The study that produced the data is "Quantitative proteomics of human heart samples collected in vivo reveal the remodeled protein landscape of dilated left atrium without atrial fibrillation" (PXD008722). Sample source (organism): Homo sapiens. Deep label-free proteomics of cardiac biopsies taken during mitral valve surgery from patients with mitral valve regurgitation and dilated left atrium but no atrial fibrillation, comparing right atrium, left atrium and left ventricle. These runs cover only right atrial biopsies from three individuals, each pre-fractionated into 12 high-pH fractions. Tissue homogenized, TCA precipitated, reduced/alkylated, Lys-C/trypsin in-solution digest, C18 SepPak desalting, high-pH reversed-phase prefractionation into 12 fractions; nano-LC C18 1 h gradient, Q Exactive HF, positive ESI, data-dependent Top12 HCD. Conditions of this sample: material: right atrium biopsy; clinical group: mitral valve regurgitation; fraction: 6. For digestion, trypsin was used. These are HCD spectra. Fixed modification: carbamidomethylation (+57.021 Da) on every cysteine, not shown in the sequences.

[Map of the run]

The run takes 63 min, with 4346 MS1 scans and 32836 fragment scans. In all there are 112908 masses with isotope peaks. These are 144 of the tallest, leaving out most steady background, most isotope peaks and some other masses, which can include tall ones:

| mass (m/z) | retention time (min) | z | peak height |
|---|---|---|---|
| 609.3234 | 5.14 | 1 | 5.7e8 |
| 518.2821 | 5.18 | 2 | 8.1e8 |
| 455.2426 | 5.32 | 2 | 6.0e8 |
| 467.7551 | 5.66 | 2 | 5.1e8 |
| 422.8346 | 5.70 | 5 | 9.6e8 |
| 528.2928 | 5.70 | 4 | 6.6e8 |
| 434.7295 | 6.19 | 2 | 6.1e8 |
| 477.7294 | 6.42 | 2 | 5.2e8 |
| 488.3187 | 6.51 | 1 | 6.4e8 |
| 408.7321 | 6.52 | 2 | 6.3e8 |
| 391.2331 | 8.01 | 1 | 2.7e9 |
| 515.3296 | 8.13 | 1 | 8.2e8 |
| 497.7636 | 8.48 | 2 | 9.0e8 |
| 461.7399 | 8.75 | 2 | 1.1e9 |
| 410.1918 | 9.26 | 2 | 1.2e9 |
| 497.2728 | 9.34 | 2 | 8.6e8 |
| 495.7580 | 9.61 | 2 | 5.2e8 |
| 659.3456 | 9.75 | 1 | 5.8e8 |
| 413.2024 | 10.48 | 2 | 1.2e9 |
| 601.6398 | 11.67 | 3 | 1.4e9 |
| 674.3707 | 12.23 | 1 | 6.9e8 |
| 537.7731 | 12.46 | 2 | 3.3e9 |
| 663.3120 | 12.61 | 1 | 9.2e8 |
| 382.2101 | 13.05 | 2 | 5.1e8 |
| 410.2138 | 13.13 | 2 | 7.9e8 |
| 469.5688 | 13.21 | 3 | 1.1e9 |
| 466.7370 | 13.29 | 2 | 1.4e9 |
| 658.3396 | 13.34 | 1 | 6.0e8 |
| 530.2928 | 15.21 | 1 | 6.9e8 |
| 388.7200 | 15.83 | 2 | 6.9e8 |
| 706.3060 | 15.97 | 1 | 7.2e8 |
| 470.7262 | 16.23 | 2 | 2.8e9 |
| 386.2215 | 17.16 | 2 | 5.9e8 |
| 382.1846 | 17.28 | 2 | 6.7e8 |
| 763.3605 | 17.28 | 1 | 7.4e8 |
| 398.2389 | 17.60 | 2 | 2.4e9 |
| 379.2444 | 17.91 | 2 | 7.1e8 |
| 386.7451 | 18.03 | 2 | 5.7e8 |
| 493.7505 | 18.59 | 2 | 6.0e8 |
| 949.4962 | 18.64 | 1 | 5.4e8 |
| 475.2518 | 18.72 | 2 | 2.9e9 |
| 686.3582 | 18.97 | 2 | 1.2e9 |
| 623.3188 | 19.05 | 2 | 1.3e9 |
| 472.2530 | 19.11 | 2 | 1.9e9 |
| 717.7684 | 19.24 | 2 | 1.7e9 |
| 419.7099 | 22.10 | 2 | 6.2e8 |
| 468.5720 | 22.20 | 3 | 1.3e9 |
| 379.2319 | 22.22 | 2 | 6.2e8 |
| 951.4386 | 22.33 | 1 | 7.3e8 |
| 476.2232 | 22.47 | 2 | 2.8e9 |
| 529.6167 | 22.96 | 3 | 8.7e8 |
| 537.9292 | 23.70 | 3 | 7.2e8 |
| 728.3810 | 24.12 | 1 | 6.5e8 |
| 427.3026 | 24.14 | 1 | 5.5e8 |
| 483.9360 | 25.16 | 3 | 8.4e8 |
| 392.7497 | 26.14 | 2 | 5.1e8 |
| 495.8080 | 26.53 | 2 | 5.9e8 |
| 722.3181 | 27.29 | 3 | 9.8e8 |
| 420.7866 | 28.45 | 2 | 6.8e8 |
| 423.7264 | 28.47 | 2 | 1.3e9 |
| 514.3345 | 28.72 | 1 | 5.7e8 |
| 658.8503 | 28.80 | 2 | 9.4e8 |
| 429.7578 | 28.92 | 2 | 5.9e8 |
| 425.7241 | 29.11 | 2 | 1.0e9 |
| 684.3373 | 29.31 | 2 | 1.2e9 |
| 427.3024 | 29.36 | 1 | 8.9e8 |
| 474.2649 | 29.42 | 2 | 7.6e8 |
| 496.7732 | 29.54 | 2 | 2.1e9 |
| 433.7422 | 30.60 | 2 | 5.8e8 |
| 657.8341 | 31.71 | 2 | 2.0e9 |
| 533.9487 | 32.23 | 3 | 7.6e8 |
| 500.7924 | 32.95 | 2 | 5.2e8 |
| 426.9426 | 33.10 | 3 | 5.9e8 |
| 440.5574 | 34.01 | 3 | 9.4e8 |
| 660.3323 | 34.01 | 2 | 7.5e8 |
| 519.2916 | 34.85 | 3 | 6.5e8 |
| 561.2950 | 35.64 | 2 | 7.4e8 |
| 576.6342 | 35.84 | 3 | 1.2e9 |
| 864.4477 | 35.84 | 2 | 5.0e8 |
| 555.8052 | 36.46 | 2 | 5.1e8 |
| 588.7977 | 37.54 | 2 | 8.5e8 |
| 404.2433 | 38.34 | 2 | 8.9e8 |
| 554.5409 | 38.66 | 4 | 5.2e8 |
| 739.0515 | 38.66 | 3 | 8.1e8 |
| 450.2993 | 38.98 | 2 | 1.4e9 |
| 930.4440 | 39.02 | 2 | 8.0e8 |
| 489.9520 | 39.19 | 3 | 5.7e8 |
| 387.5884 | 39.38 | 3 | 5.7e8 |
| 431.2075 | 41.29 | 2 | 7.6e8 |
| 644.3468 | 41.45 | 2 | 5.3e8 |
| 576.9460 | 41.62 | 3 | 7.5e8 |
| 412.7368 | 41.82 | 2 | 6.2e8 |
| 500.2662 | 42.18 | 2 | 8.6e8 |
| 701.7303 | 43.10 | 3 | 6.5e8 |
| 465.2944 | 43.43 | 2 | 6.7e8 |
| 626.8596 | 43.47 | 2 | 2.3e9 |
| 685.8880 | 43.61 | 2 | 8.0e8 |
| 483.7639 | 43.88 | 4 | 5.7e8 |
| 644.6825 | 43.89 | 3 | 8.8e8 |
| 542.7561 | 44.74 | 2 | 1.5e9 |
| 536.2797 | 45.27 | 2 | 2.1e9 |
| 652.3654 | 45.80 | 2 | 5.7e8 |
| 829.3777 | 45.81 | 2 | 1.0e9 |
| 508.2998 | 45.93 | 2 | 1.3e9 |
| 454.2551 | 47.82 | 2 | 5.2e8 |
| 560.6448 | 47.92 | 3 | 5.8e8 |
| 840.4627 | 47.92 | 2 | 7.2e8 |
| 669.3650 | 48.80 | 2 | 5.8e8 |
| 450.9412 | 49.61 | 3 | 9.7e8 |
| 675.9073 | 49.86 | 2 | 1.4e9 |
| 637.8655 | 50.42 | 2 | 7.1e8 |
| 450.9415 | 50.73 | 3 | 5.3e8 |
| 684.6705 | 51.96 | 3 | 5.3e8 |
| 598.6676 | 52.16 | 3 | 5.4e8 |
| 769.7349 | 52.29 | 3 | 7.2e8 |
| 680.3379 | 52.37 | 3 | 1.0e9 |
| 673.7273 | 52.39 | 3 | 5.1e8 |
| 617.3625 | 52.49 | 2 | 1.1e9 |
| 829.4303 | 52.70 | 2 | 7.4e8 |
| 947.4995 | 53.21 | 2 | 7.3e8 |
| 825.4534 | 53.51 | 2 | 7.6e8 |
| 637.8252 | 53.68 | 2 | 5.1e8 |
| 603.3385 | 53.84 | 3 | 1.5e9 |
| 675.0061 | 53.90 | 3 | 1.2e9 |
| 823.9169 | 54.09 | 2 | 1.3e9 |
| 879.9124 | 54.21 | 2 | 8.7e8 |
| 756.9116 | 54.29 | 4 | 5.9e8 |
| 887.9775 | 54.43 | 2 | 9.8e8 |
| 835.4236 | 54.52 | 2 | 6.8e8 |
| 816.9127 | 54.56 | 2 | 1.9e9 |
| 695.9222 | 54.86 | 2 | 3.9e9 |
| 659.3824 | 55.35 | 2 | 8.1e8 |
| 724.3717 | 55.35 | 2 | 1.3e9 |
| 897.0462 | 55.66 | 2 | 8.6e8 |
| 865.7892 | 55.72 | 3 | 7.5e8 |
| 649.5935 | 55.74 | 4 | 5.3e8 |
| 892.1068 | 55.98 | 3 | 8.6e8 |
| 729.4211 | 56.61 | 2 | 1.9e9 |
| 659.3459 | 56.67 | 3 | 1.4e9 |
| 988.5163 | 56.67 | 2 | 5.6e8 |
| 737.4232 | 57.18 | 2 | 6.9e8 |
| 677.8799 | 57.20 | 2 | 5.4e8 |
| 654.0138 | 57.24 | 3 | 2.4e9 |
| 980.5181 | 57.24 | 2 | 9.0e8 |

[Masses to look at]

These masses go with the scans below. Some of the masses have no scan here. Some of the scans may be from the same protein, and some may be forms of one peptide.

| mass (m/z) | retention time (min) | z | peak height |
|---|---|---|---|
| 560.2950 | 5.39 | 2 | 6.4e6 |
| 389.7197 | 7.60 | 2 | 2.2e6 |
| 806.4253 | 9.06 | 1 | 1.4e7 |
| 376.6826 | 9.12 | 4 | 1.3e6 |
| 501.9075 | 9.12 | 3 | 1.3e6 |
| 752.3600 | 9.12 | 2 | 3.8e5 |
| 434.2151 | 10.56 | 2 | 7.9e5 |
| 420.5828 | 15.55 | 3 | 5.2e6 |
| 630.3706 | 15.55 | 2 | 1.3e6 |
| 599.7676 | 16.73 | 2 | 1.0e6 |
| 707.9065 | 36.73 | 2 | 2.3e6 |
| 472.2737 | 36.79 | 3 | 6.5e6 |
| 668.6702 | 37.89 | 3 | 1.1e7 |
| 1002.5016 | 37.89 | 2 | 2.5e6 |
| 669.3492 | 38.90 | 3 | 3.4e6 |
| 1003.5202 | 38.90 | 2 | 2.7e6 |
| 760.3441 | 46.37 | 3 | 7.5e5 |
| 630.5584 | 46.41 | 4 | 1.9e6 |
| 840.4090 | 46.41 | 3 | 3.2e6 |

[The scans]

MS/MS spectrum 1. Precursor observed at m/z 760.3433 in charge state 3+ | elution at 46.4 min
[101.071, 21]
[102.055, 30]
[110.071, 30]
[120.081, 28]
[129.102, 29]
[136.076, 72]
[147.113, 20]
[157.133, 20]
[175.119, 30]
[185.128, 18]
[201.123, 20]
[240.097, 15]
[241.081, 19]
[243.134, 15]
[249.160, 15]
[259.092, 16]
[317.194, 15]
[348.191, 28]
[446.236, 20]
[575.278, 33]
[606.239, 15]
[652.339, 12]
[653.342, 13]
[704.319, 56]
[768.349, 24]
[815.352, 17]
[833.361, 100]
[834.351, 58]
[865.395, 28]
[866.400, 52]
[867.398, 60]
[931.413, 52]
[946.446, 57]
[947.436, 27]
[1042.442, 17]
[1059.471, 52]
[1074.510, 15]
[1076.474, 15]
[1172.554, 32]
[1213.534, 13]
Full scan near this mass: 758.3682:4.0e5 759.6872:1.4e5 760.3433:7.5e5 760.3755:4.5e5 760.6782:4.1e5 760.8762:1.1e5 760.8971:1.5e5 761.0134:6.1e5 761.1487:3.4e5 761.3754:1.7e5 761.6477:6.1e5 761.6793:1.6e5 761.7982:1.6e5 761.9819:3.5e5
Proposed peptides:
1. MAQQM[+15.9949]LDLEEQLEEEEAAR (confidence 0.60)
2. M[+15.9949]AQQMLDLEEQLEEEEAAR (confidence 0.35)
Source protein: Myosin-11 (MYH11, P35749)
Matched peaks for the leading candidate: 101.071 [imm. Q], 102.055 [imm. E], 175.119 [y1], 317.194 [y3], 446.236 [y4], 575.278 [y5], 606.239 [b5], 704.319 [y6], 815.352 [y7-H2O], 833.361 [y7], 834.351 [b7], 946.446 [y8], 947.436 [b8], 1074.510 [y9], 1076.474 [b9]

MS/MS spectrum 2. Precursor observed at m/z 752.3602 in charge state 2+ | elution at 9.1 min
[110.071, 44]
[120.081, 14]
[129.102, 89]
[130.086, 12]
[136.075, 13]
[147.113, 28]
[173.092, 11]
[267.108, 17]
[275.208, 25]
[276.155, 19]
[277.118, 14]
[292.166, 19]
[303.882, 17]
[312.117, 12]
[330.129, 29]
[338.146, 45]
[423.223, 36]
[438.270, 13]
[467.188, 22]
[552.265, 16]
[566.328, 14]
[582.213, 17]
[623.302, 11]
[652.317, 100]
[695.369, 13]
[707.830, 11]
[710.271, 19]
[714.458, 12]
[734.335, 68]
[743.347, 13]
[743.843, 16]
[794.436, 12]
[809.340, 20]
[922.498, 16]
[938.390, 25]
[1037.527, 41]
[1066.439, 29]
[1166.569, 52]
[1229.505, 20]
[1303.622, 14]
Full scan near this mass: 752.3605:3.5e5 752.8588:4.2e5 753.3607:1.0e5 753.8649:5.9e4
Proposed peptides:
1. AQ[+0.9840]HEDQVEQYKK (confidence 0.95)
Source protein: Prelamin-A/C (LMNA, P02545)
Matched peaks: 110.071 [imm. H], 129.102 [y1-H2O], 130.086 [y1-NH3], 136.075 [imm. Y], 147.113 [y1], 173.092 [a2], 267.108 [internal Q[+0.9840]H], 275.208 [y2], 292.166 [internal YK], 338.146 [b3], 438.270 [y3], 467.188 [b4], 566.328 [y4], 582.213 [b5], 652.317 [y10++], 695.369 [y5], 707.830 [y11-H2O++], 710.271 [b6], 743.347 [parent-H2O++], 743.843 [parent-NH3++], 794.436 [y6], 809.340 [b7], 922.498 [y7], 938.390 [b8], 1037.527 [y8], 1066.439 [b9], 1166.569 [y9], 1229.505 [b10], 1303.622 [y10]

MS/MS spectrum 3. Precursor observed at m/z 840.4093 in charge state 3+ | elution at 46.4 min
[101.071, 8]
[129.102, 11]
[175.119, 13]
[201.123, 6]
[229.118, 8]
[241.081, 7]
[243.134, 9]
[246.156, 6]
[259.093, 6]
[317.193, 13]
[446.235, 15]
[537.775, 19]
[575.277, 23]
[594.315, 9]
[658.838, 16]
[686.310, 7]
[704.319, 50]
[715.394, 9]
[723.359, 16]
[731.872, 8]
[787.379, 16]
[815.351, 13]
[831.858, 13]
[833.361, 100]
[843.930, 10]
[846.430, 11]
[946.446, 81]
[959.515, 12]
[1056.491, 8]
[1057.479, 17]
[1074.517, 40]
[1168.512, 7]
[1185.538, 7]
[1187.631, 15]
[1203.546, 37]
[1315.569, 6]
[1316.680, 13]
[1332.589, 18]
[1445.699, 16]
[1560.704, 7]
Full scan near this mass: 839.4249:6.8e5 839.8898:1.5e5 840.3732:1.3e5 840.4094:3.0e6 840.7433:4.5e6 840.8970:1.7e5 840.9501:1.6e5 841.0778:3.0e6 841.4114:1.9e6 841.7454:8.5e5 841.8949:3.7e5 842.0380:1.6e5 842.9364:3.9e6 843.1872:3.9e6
Proposed peptides:
1. KKMAQQMLDLEEQLEEEEAAR (confidence 0.99)
Source protein: Myosin-11 (MYH11, P35749)
Matched peaks: 101.071 [imm. Q], 129.102 [b2++], 175.119 [y1], 201.123 [internal LD-CO], 229.118 [internal LD], 241.081 [internal EE-H2O], 243.134 [internal LE], 246.156 [y2], 259.093 [internal EE], 317.193 [y3], 446.235 [y4], 537.775 [b9++], 575.277 [y5], 594.315 [b10++], 658.838 [b11++], 686.310 [y6-H2O], 704.319 [y6], 715.394 [b6], 723.359 [b12++], 815.351 [y7-H2O], 833.361 [y7], 843.930 [b14++], 846.430 [b7], 946.446 [y8], 959.515 [b8], 1056.491 [y9-H2O], 1057.479 [y9-NH3], 1185.538 [y10-H2O], 1187.631 [b10], 1203.546 [y10], 1315.569 [y11-NH3], 1316.680 [b11], 1332.589 [y11], 1445.699 [b12], 1560.704 [y13]

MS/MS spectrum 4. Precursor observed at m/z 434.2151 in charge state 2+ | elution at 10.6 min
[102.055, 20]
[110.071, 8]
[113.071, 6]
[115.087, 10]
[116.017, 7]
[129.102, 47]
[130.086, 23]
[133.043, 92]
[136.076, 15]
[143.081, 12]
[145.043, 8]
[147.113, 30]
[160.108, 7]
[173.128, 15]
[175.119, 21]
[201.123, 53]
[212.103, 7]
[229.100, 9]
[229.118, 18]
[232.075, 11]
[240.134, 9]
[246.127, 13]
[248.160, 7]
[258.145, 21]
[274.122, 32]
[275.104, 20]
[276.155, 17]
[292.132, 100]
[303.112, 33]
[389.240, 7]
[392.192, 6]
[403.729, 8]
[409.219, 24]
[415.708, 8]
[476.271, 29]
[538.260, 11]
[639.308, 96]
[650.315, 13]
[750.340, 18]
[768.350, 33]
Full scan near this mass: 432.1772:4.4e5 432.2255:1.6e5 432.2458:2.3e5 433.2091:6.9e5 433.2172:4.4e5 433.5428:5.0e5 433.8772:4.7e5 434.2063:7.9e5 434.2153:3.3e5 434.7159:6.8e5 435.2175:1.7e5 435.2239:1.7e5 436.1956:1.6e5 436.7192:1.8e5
Proposed peptides:
1. VETEYAR (confidence 0.99)
Source protein: Transcriptional enhancer factor TEF-3 (TEAD4, Q15561) (or a close relative)
Matched peaks: 102.055 [imm. E], 136.076 [imm. Y], 175.119 [y1], 201.123 [a2], 229.118 [b2], 392.192 [y3-NH3], 409.219 [y3], 538.260 [y4], 639.308 [y5], 750.340 [y6-H2O], 768.350 [y6]

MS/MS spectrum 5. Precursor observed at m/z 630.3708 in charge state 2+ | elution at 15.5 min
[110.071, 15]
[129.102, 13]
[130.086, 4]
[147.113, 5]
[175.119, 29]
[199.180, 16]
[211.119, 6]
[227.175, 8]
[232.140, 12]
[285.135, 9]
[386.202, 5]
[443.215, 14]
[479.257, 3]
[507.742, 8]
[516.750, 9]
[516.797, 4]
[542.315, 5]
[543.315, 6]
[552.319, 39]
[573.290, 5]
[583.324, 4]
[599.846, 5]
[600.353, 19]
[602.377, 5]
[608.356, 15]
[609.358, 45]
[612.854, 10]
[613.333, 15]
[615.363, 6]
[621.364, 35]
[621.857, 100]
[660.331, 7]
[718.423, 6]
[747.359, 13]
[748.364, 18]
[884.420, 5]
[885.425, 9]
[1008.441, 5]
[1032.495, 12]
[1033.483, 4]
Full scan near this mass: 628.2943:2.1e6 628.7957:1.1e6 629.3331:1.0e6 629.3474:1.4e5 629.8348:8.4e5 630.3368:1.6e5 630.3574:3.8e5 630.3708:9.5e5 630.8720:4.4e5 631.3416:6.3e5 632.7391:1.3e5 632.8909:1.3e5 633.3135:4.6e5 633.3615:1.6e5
Proposed peptides:
1. ARGTRPFVISR (confidence 0.90)
Source protein: Lysosomal alpha-glucosidase (GAA, P10253)
Matched peaks: 175.119 [y1], 211.119 [b2-NH3], 516.797 [y9++], 542.315 [b5], 543.315 [b10++], 621.364 [y5], 621.857 [parent-NH3++], 718.423 [y6]

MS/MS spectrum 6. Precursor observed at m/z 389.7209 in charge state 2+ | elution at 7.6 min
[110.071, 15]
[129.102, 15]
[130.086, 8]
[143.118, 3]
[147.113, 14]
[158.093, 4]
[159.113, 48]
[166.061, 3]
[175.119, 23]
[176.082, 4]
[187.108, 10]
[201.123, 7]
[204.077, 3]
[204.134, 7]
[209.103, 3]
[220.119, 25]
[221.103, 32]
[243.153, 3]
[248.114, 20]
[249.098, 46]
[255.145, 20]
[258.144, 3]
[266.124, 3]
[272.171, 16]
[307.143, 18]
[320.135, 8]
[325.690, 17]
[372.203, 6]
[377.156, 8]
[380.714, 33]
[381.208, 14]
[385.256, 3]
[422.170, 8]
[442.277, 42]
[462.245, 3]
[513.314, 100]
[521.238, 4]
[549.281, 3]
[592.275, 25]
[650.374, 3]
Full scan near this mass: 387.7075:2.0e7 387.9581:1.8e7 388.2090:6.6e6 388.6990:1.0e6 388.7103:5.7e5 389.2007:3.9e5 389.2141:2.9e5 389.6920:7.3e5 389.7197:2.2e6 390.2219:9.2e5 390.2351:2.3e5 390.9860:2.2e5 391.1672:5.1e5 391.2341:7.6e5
Proposed peptides:
1. QHAGLPR (confidence 0.99)
Source protein: Succinate dehydrogenase assembly factor 1, mitochondrial (SDHAF1, A6NFY7)
Matched peaks: 110.071 [imm. H], 158.093 [y1-NH3], 175.119 [y1], 209.103 [internal HA], 248.114 [b2-H2O], 249.098 [b2-NH3], 255.145 [y2-NH3], 266.124 [b2], 272.171 [y2], 320.135 [b3-NH3], 325.690 [y6++], 377.156 [b4-NH3], 380.714 [parent-H2O++], 381.208 [parent-NH3++], 385.256 [y3], 442.277 [y4], 513.314 [y5], 650.374 [y6]

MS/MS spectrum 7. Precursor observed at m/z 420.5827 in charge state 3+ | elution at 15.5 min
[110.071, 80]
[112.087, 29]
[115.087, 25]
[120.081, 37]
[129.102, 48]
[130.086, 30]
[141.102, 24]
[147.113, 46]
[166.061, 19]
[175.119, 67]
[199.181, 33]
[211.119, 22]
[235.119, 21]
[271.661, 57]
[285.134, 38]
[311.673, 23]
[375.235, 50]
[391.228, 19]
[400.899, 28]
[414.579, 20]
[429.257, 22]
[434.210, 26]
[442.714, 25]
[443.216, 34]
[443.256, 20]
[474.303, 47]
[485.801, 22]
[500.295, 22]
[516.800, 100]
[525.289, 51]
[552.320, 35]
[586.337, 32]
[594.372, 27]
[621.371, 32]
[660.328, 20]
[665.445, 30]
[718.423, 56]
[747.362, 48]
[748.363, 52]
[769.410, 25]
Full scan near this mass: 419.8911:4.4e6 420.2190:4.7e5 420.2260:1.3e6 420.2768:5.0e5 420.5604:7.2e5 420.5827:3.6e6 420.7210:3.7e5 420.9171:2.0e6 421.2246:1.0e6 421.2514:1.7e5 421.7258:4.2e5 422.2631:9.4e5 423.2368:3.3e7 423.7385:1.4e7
Same neutral mass as scan 5, in a different charge state and at about the same time. Shared peaks include scan 5's y1, y5, y6 and y9++.
Proposed peptides:
1. ARGTRPFVISR (confidence 0.99)
Source protein: Lysosomal alpha-glucosidase (GAA, P10253)
Matched peaks: 112.087 [imm. R-NH3], 120.081 [imm. F], 175.119 [y1], 211.119 [b2-NH3], 271.661 [b5++], 311.673 [b6-NH3++], 375.235 [y3], 414.579 [parent-H2O+++], 429.257 [y7-NH3++], 443.256 [b8++], 474.303 [y4], 500.295 [internal RPFV], 516.800 [y9++], 525.289 [b5-NH3], 586.337 [y10-NH3++], 621.371 [y5], 718.423 [y6], 769.410 [b7-NH3]

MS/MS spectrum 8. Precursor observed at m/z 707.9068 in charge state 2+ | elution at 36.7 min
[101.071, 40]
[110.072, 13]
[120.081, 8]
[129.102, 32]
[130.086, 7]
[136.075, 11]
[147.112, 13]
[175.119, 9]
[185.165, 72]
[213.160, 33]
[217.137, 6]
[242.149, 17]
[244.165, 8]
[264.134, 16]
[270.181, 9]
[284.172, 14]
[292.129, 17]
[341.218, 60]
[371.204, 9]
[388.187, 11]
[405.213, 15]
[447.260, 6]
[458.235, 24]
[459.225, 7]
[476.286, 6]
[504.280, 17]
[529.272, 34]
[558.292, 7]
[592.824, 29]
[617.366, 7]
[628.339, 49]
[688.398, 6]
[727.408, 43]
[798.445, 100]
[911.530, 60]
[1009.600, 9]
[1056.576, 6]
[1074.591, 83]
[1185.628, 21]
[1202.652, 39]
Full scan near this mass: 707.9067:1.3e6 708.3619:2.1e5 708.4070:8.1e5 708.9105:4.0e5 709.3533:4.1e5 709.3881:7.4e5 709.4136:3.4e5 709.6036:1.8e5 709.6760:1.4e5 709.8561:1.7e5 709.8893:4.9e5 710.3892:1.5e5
Proposed peptides:
1. VIQYLAVVASSHK (confidence 0.99)
Source protein: Myosin-11 (MYH11, P35749)
Matched peaks: 101.071 [imm. Q], 110.072 [imm. H], 129.102 [y1-H2O], 130.086 [y1-NH3], 136.075 [imm. Y], 147.112 [y1], 185.165 [a2], 213.160 [b2], 242.149 [internal IQ], 264.134 [internal QY-CO], 270.181 [internal AVV], 284.172 [y2], 292.129 [internal QY], 341.218 [b3], 371.204 [y3], 405.213 [internal IQY], 447.260 [y9-H2O++], 458.235 [y4], 476.286 [a4], 504.280 [b4], 529.272 [y5], 592.824 [y11-H2O++], 617.366 [b5], 628.339 [y6], 688.398 [b6], 727.408 [y7], 798.445 [y8], 911.530 [y9], 1056.576 [y10-H2O], 1074.591 [y10], 1185.628 [y11-NH3], 1202.652 [y11]

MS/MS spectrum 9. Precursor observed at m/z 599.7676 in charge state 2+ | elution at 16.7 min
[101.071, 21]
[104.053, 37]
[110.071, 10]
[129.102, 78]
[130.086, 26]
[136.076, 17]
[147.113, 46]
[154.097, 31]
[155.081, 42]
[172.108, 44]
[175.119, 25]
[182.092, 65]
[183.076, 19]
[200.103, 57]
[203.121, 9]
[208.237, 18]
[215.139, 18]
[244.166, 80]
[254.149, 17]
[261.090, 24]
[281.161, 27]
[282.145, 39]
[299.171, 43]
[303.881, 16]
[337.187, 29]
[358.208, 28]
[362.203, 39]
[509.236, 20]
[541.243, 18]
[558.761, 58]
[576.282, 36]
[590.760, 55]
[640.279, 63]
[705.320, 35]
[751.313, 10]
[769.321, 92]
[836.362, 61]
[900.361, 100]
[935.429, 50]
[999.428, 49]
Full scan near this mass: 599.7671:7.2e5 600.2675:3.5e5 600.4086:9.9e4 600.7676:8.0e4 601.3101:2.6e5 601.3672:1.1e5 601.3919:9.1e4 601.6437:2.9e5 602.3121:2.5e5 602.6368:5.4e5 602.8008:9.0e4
Proposed peptides:
1. QAVMEMM[+15.9949]SQK (confidence 0.98)
Source protein: Prefoldin subunit 5 (PFDN5, Q99471)
Matched peaks: 101.071 [a1], 104.053 [imm. M], 129.102 [y1-H2O], 130.086 [y1-NH3], 147.113 [y1], 172.108 [a2], 182.092 [b2-H2O], 183.076 [b2-NH3], 200.103 [b2], 261.090 [internal ME], 281.161 [b3-H2O], 282.145 [b3-NH3], 299.171 [b3], 362.203 [y3], 509.236 [y4], 541.243 [b5-H2O], 576.282 [y5-CH4SO], 590.760 [parent-H2O++], 640.279 [y5], 705.320 [y6-CH4SO], 751.313 [y6-H2O], 769.321 [y6], 836.362 [y7-CH4SO], 900.361 [y7], 935.429 [y8-CH4SO], 999.428 [y8]

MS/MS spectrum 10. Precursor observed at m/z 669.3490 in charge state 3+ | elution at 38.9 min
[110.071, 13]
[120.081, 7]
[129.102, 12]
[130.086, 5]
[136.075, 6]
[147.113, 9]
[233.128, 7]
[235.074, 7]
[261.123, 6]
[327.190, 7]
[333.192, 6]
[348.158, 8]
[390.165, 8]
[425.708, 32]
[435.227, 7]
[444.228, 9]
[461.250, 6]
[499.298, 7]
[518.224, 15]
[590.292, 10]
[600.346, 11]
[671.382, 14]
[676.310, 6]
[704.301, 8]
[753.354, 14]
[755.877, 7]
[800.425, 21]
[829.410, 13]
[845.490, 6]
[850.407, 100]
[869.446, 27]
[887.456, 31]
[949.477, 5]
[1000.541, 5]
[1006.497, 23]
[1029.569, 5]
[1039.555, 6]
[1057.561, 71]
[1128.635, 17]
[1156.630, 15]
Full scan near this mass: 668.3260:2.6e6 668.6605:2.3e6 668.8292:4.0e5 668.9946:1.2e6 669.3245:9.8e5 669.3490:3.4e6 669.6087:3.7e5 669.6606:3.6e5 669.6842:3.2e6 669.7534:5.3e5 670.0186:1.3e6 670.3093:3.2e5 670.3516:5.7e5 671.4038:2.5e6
Proposed peptides:
1. RTIQTAESLGVPYEQWK (confidence 0.99)
Source protein: 6-phosphofructo-2-kinase/fructose-2,6-bisphosphatase 2 (PFKFB2, O60825)
Matched peaks: 129.102 [y1-H2O], 130.086 [y1-NH3], 136.075 [imm. Y], 147.113 [y1], 233.128 [internal PY-CO], 261.123 [internal PY], 327.190 [b6-H2O++], 333.192 [y2], 390.165 [internal PYE], 425.708 [y6++], 435.227 [b8-H2O++], 444.228 [b8++], 461.250 [y3], 499.298 [b4], 518.224 [internal PYEQ], 590.292 [y4], 600.346 [b5], 671.382 [b6], 704.301 [internal PYEQW], 753.354 [y5], 800.425 [b7], 850.407 [y6], 869.446 [b8-H2O], 887.456 [b8], 949.477 [y7], 1000.541 [b9], 1006.497 [y8], 1029.569 [a10], 1039.555 [b10-H2O], 1057.561 [b10], 1128.635 [a11], 1156.630 [b11]

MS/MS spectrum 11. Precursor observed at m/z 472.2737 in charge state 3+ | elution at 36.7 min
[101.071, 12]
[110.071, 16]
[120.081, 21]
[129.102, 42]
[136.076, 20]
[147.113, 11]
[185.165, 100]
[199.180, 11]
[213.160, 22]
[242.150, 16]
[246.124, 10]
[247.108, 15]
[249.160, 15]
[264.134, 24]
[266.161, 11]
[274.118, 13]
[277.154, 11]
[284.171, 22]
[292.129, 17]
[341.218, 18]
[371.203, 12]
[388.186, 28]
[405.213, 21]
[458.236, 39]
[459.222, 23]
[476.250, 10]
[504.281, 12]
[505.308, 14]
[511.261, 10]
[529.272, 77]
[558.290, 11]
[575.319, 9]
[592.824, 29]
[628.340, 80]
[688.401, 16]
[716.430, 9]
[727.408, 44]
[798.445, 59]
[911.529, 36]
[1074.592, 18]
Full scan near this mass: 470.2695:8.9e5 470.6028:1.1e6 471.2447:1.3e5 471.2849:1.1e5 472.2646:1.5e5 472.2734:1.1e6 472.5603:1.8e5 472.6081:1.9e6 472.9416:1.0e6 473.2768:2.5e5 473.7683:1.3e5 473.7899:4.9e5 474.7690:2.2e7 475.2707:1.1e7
The same neutral mass as scan 8, in a different charge state and at about the same time. The peaks in common include scan 8's y3, y4, y5, y6, y7, y8, y9 and y10.
Proposed peptides:
1. VIQYLAVVASSHK (confidence 0.99)
Source protein: Myosin-11 (MYH11, P35749)
Matched peaks: 101.071 [imm. Q], 110.071 [imm. H], 129.102 [y1-H2O], 136.076 [imm. Y], 147.113 [y1], 185.165 [a2], 213.160 [b2], 242.150 [internal IQ], 249.160 [internal YL-CO], 264.134 [internal QY-CO], 266.161 [y2-H2O], 277.154 [internal YL], 284.171 [y2], 292.129 [internal QY], 341.218 [b3], 371.203 [y3], 405.213 [internal IQY], 458.236 [y4], 476.250 [internal QYLA], 504.281 [b4], 511.261 [y5-H2O], 529.272 [y5], 592.824 [y11-H2O++], 628.340 [y6], 688.401 [b6], 727.408 [y7], 798.445 [y8], 911.529 [y9], 1074.592 [y10]

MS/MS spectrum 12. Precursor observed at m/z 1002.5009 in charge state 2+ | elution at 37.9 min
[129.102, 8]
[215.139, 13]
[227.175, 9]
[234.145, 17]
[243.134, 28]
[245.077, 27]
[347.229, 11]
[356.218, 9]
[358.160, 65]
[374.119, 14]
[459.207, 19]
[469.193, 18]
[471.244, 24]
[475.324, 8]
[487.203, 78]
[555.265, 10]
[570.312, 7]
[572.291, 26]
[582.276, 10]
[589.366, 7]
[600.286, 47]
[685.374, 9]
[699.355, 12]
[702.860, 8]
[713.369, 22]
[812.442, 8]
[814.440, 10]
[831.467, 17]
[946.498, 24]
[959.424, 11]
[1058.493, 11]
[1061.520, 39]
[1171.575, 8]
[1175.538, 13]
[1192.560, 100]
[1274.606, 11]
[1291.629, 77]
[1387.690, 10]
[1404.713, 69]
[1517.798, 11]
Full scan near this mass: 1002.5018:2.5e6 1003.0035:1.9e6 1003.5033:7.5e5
Proposed peptides:
1. LEDEILVMDDQNNKLSK (confidence 0.99)
Source protein: Myosin-11 (MYH11, P35749)
Matched peaks: 129.102 [y1-H2O], 215.139 [a2], 227.175 [internal IL], 234.145 [y2], 243.134 [b2], 245.077 [internal ED], 347.229 [y3], 356.218 [internal EIL], 358.160 [b3], 374.119 [internal EDE], 459.207 [a4], 469.193 [b4-H2O], 471.244 [internal DEIL], 475.324 [y4], 487.203 [b4], 572.291 [a5], 582.276 [b5-H2O], 589.366 [y5], 600.286 [b5], 685.374 [a6], 702.860 [y12++], 713.369 [b6], 812.442 [b7], 814.440 [y7-NH3], 831.467 [y7], 946.498 [y8], 1061.520 [y9], 1175.538 [y10-NH3], 1192.560 [y10], 1274.606 [y11-NH3], 1291.629 [y11], 1387.690 [y12-NH3], 1404.713 [y12], 1517.798 [y13]

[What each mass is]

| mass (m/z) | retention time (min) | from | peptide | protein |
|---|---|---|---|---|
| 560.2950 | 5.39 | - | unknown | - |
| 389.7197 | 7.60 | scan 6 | QHAGLPR | SDHAF1 |
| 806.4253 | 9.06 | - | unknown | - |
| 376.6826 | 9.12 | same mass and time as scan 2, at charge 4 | AQ[+0.9840]HEDQVEQYKK | LMNA |
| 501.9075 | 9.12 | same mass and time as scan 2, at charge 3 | AQ[+0.9840]HEDQVEQYKK | LMNA |
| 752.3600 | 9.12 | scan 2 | AQ[+0.9840]HEDQVEQYKK | LMNA |
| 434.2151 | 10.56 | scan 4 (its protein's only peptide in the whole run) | VETEYAR | TEAD4 (or a close relative) (rests on one peptide) |
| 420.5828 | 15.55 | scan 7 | ARGTRPFVISR | GAA |
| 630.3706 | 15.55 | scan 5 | ARGTRPFVISR | GAA |
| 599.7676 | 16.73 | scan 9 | QAVMEMM[+15.9949]SQK | PFDN5 |
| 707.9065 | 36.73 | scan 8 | VIQYLAVVASSHK | MYH11 |
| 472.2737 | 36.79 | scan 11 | VIQYLAVVASSHK | MYH11 |
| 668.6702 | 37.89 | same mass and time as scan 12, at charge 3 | LEDEILVMDDQNNKLSK | MYH11 |
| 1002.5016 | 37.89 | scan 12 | LEDEILVMDDQNNKLSK | MYH11 |
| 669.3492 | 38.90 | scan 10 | RTIQTAESLGVPYEQWK | PFKFB2 |
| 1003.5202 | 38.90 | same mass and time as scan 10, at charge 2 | RTIQTAESLGVPYEQWK | PFKFB2 |
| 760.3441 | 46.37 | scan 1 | MAQQM[+15.9949]LDLEEQLEEEEAAR (site uncertain) | MYH11 |
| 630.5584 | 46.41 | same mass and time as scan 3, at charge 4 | KKMAQQMLDLEEQLEEEEAAR | MYH11 |
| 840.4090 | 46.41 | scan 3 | KKMAQQMLDLEEQLEEEEAAR | MYH11 |

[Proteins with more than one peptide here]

- Scans 1, 3, 8, 11 and 12: 4 peptides of Myosin-11 (MYH11, P35749). These scans cover residues 191-203, 946-966 and 983-999 of its 1972 residues.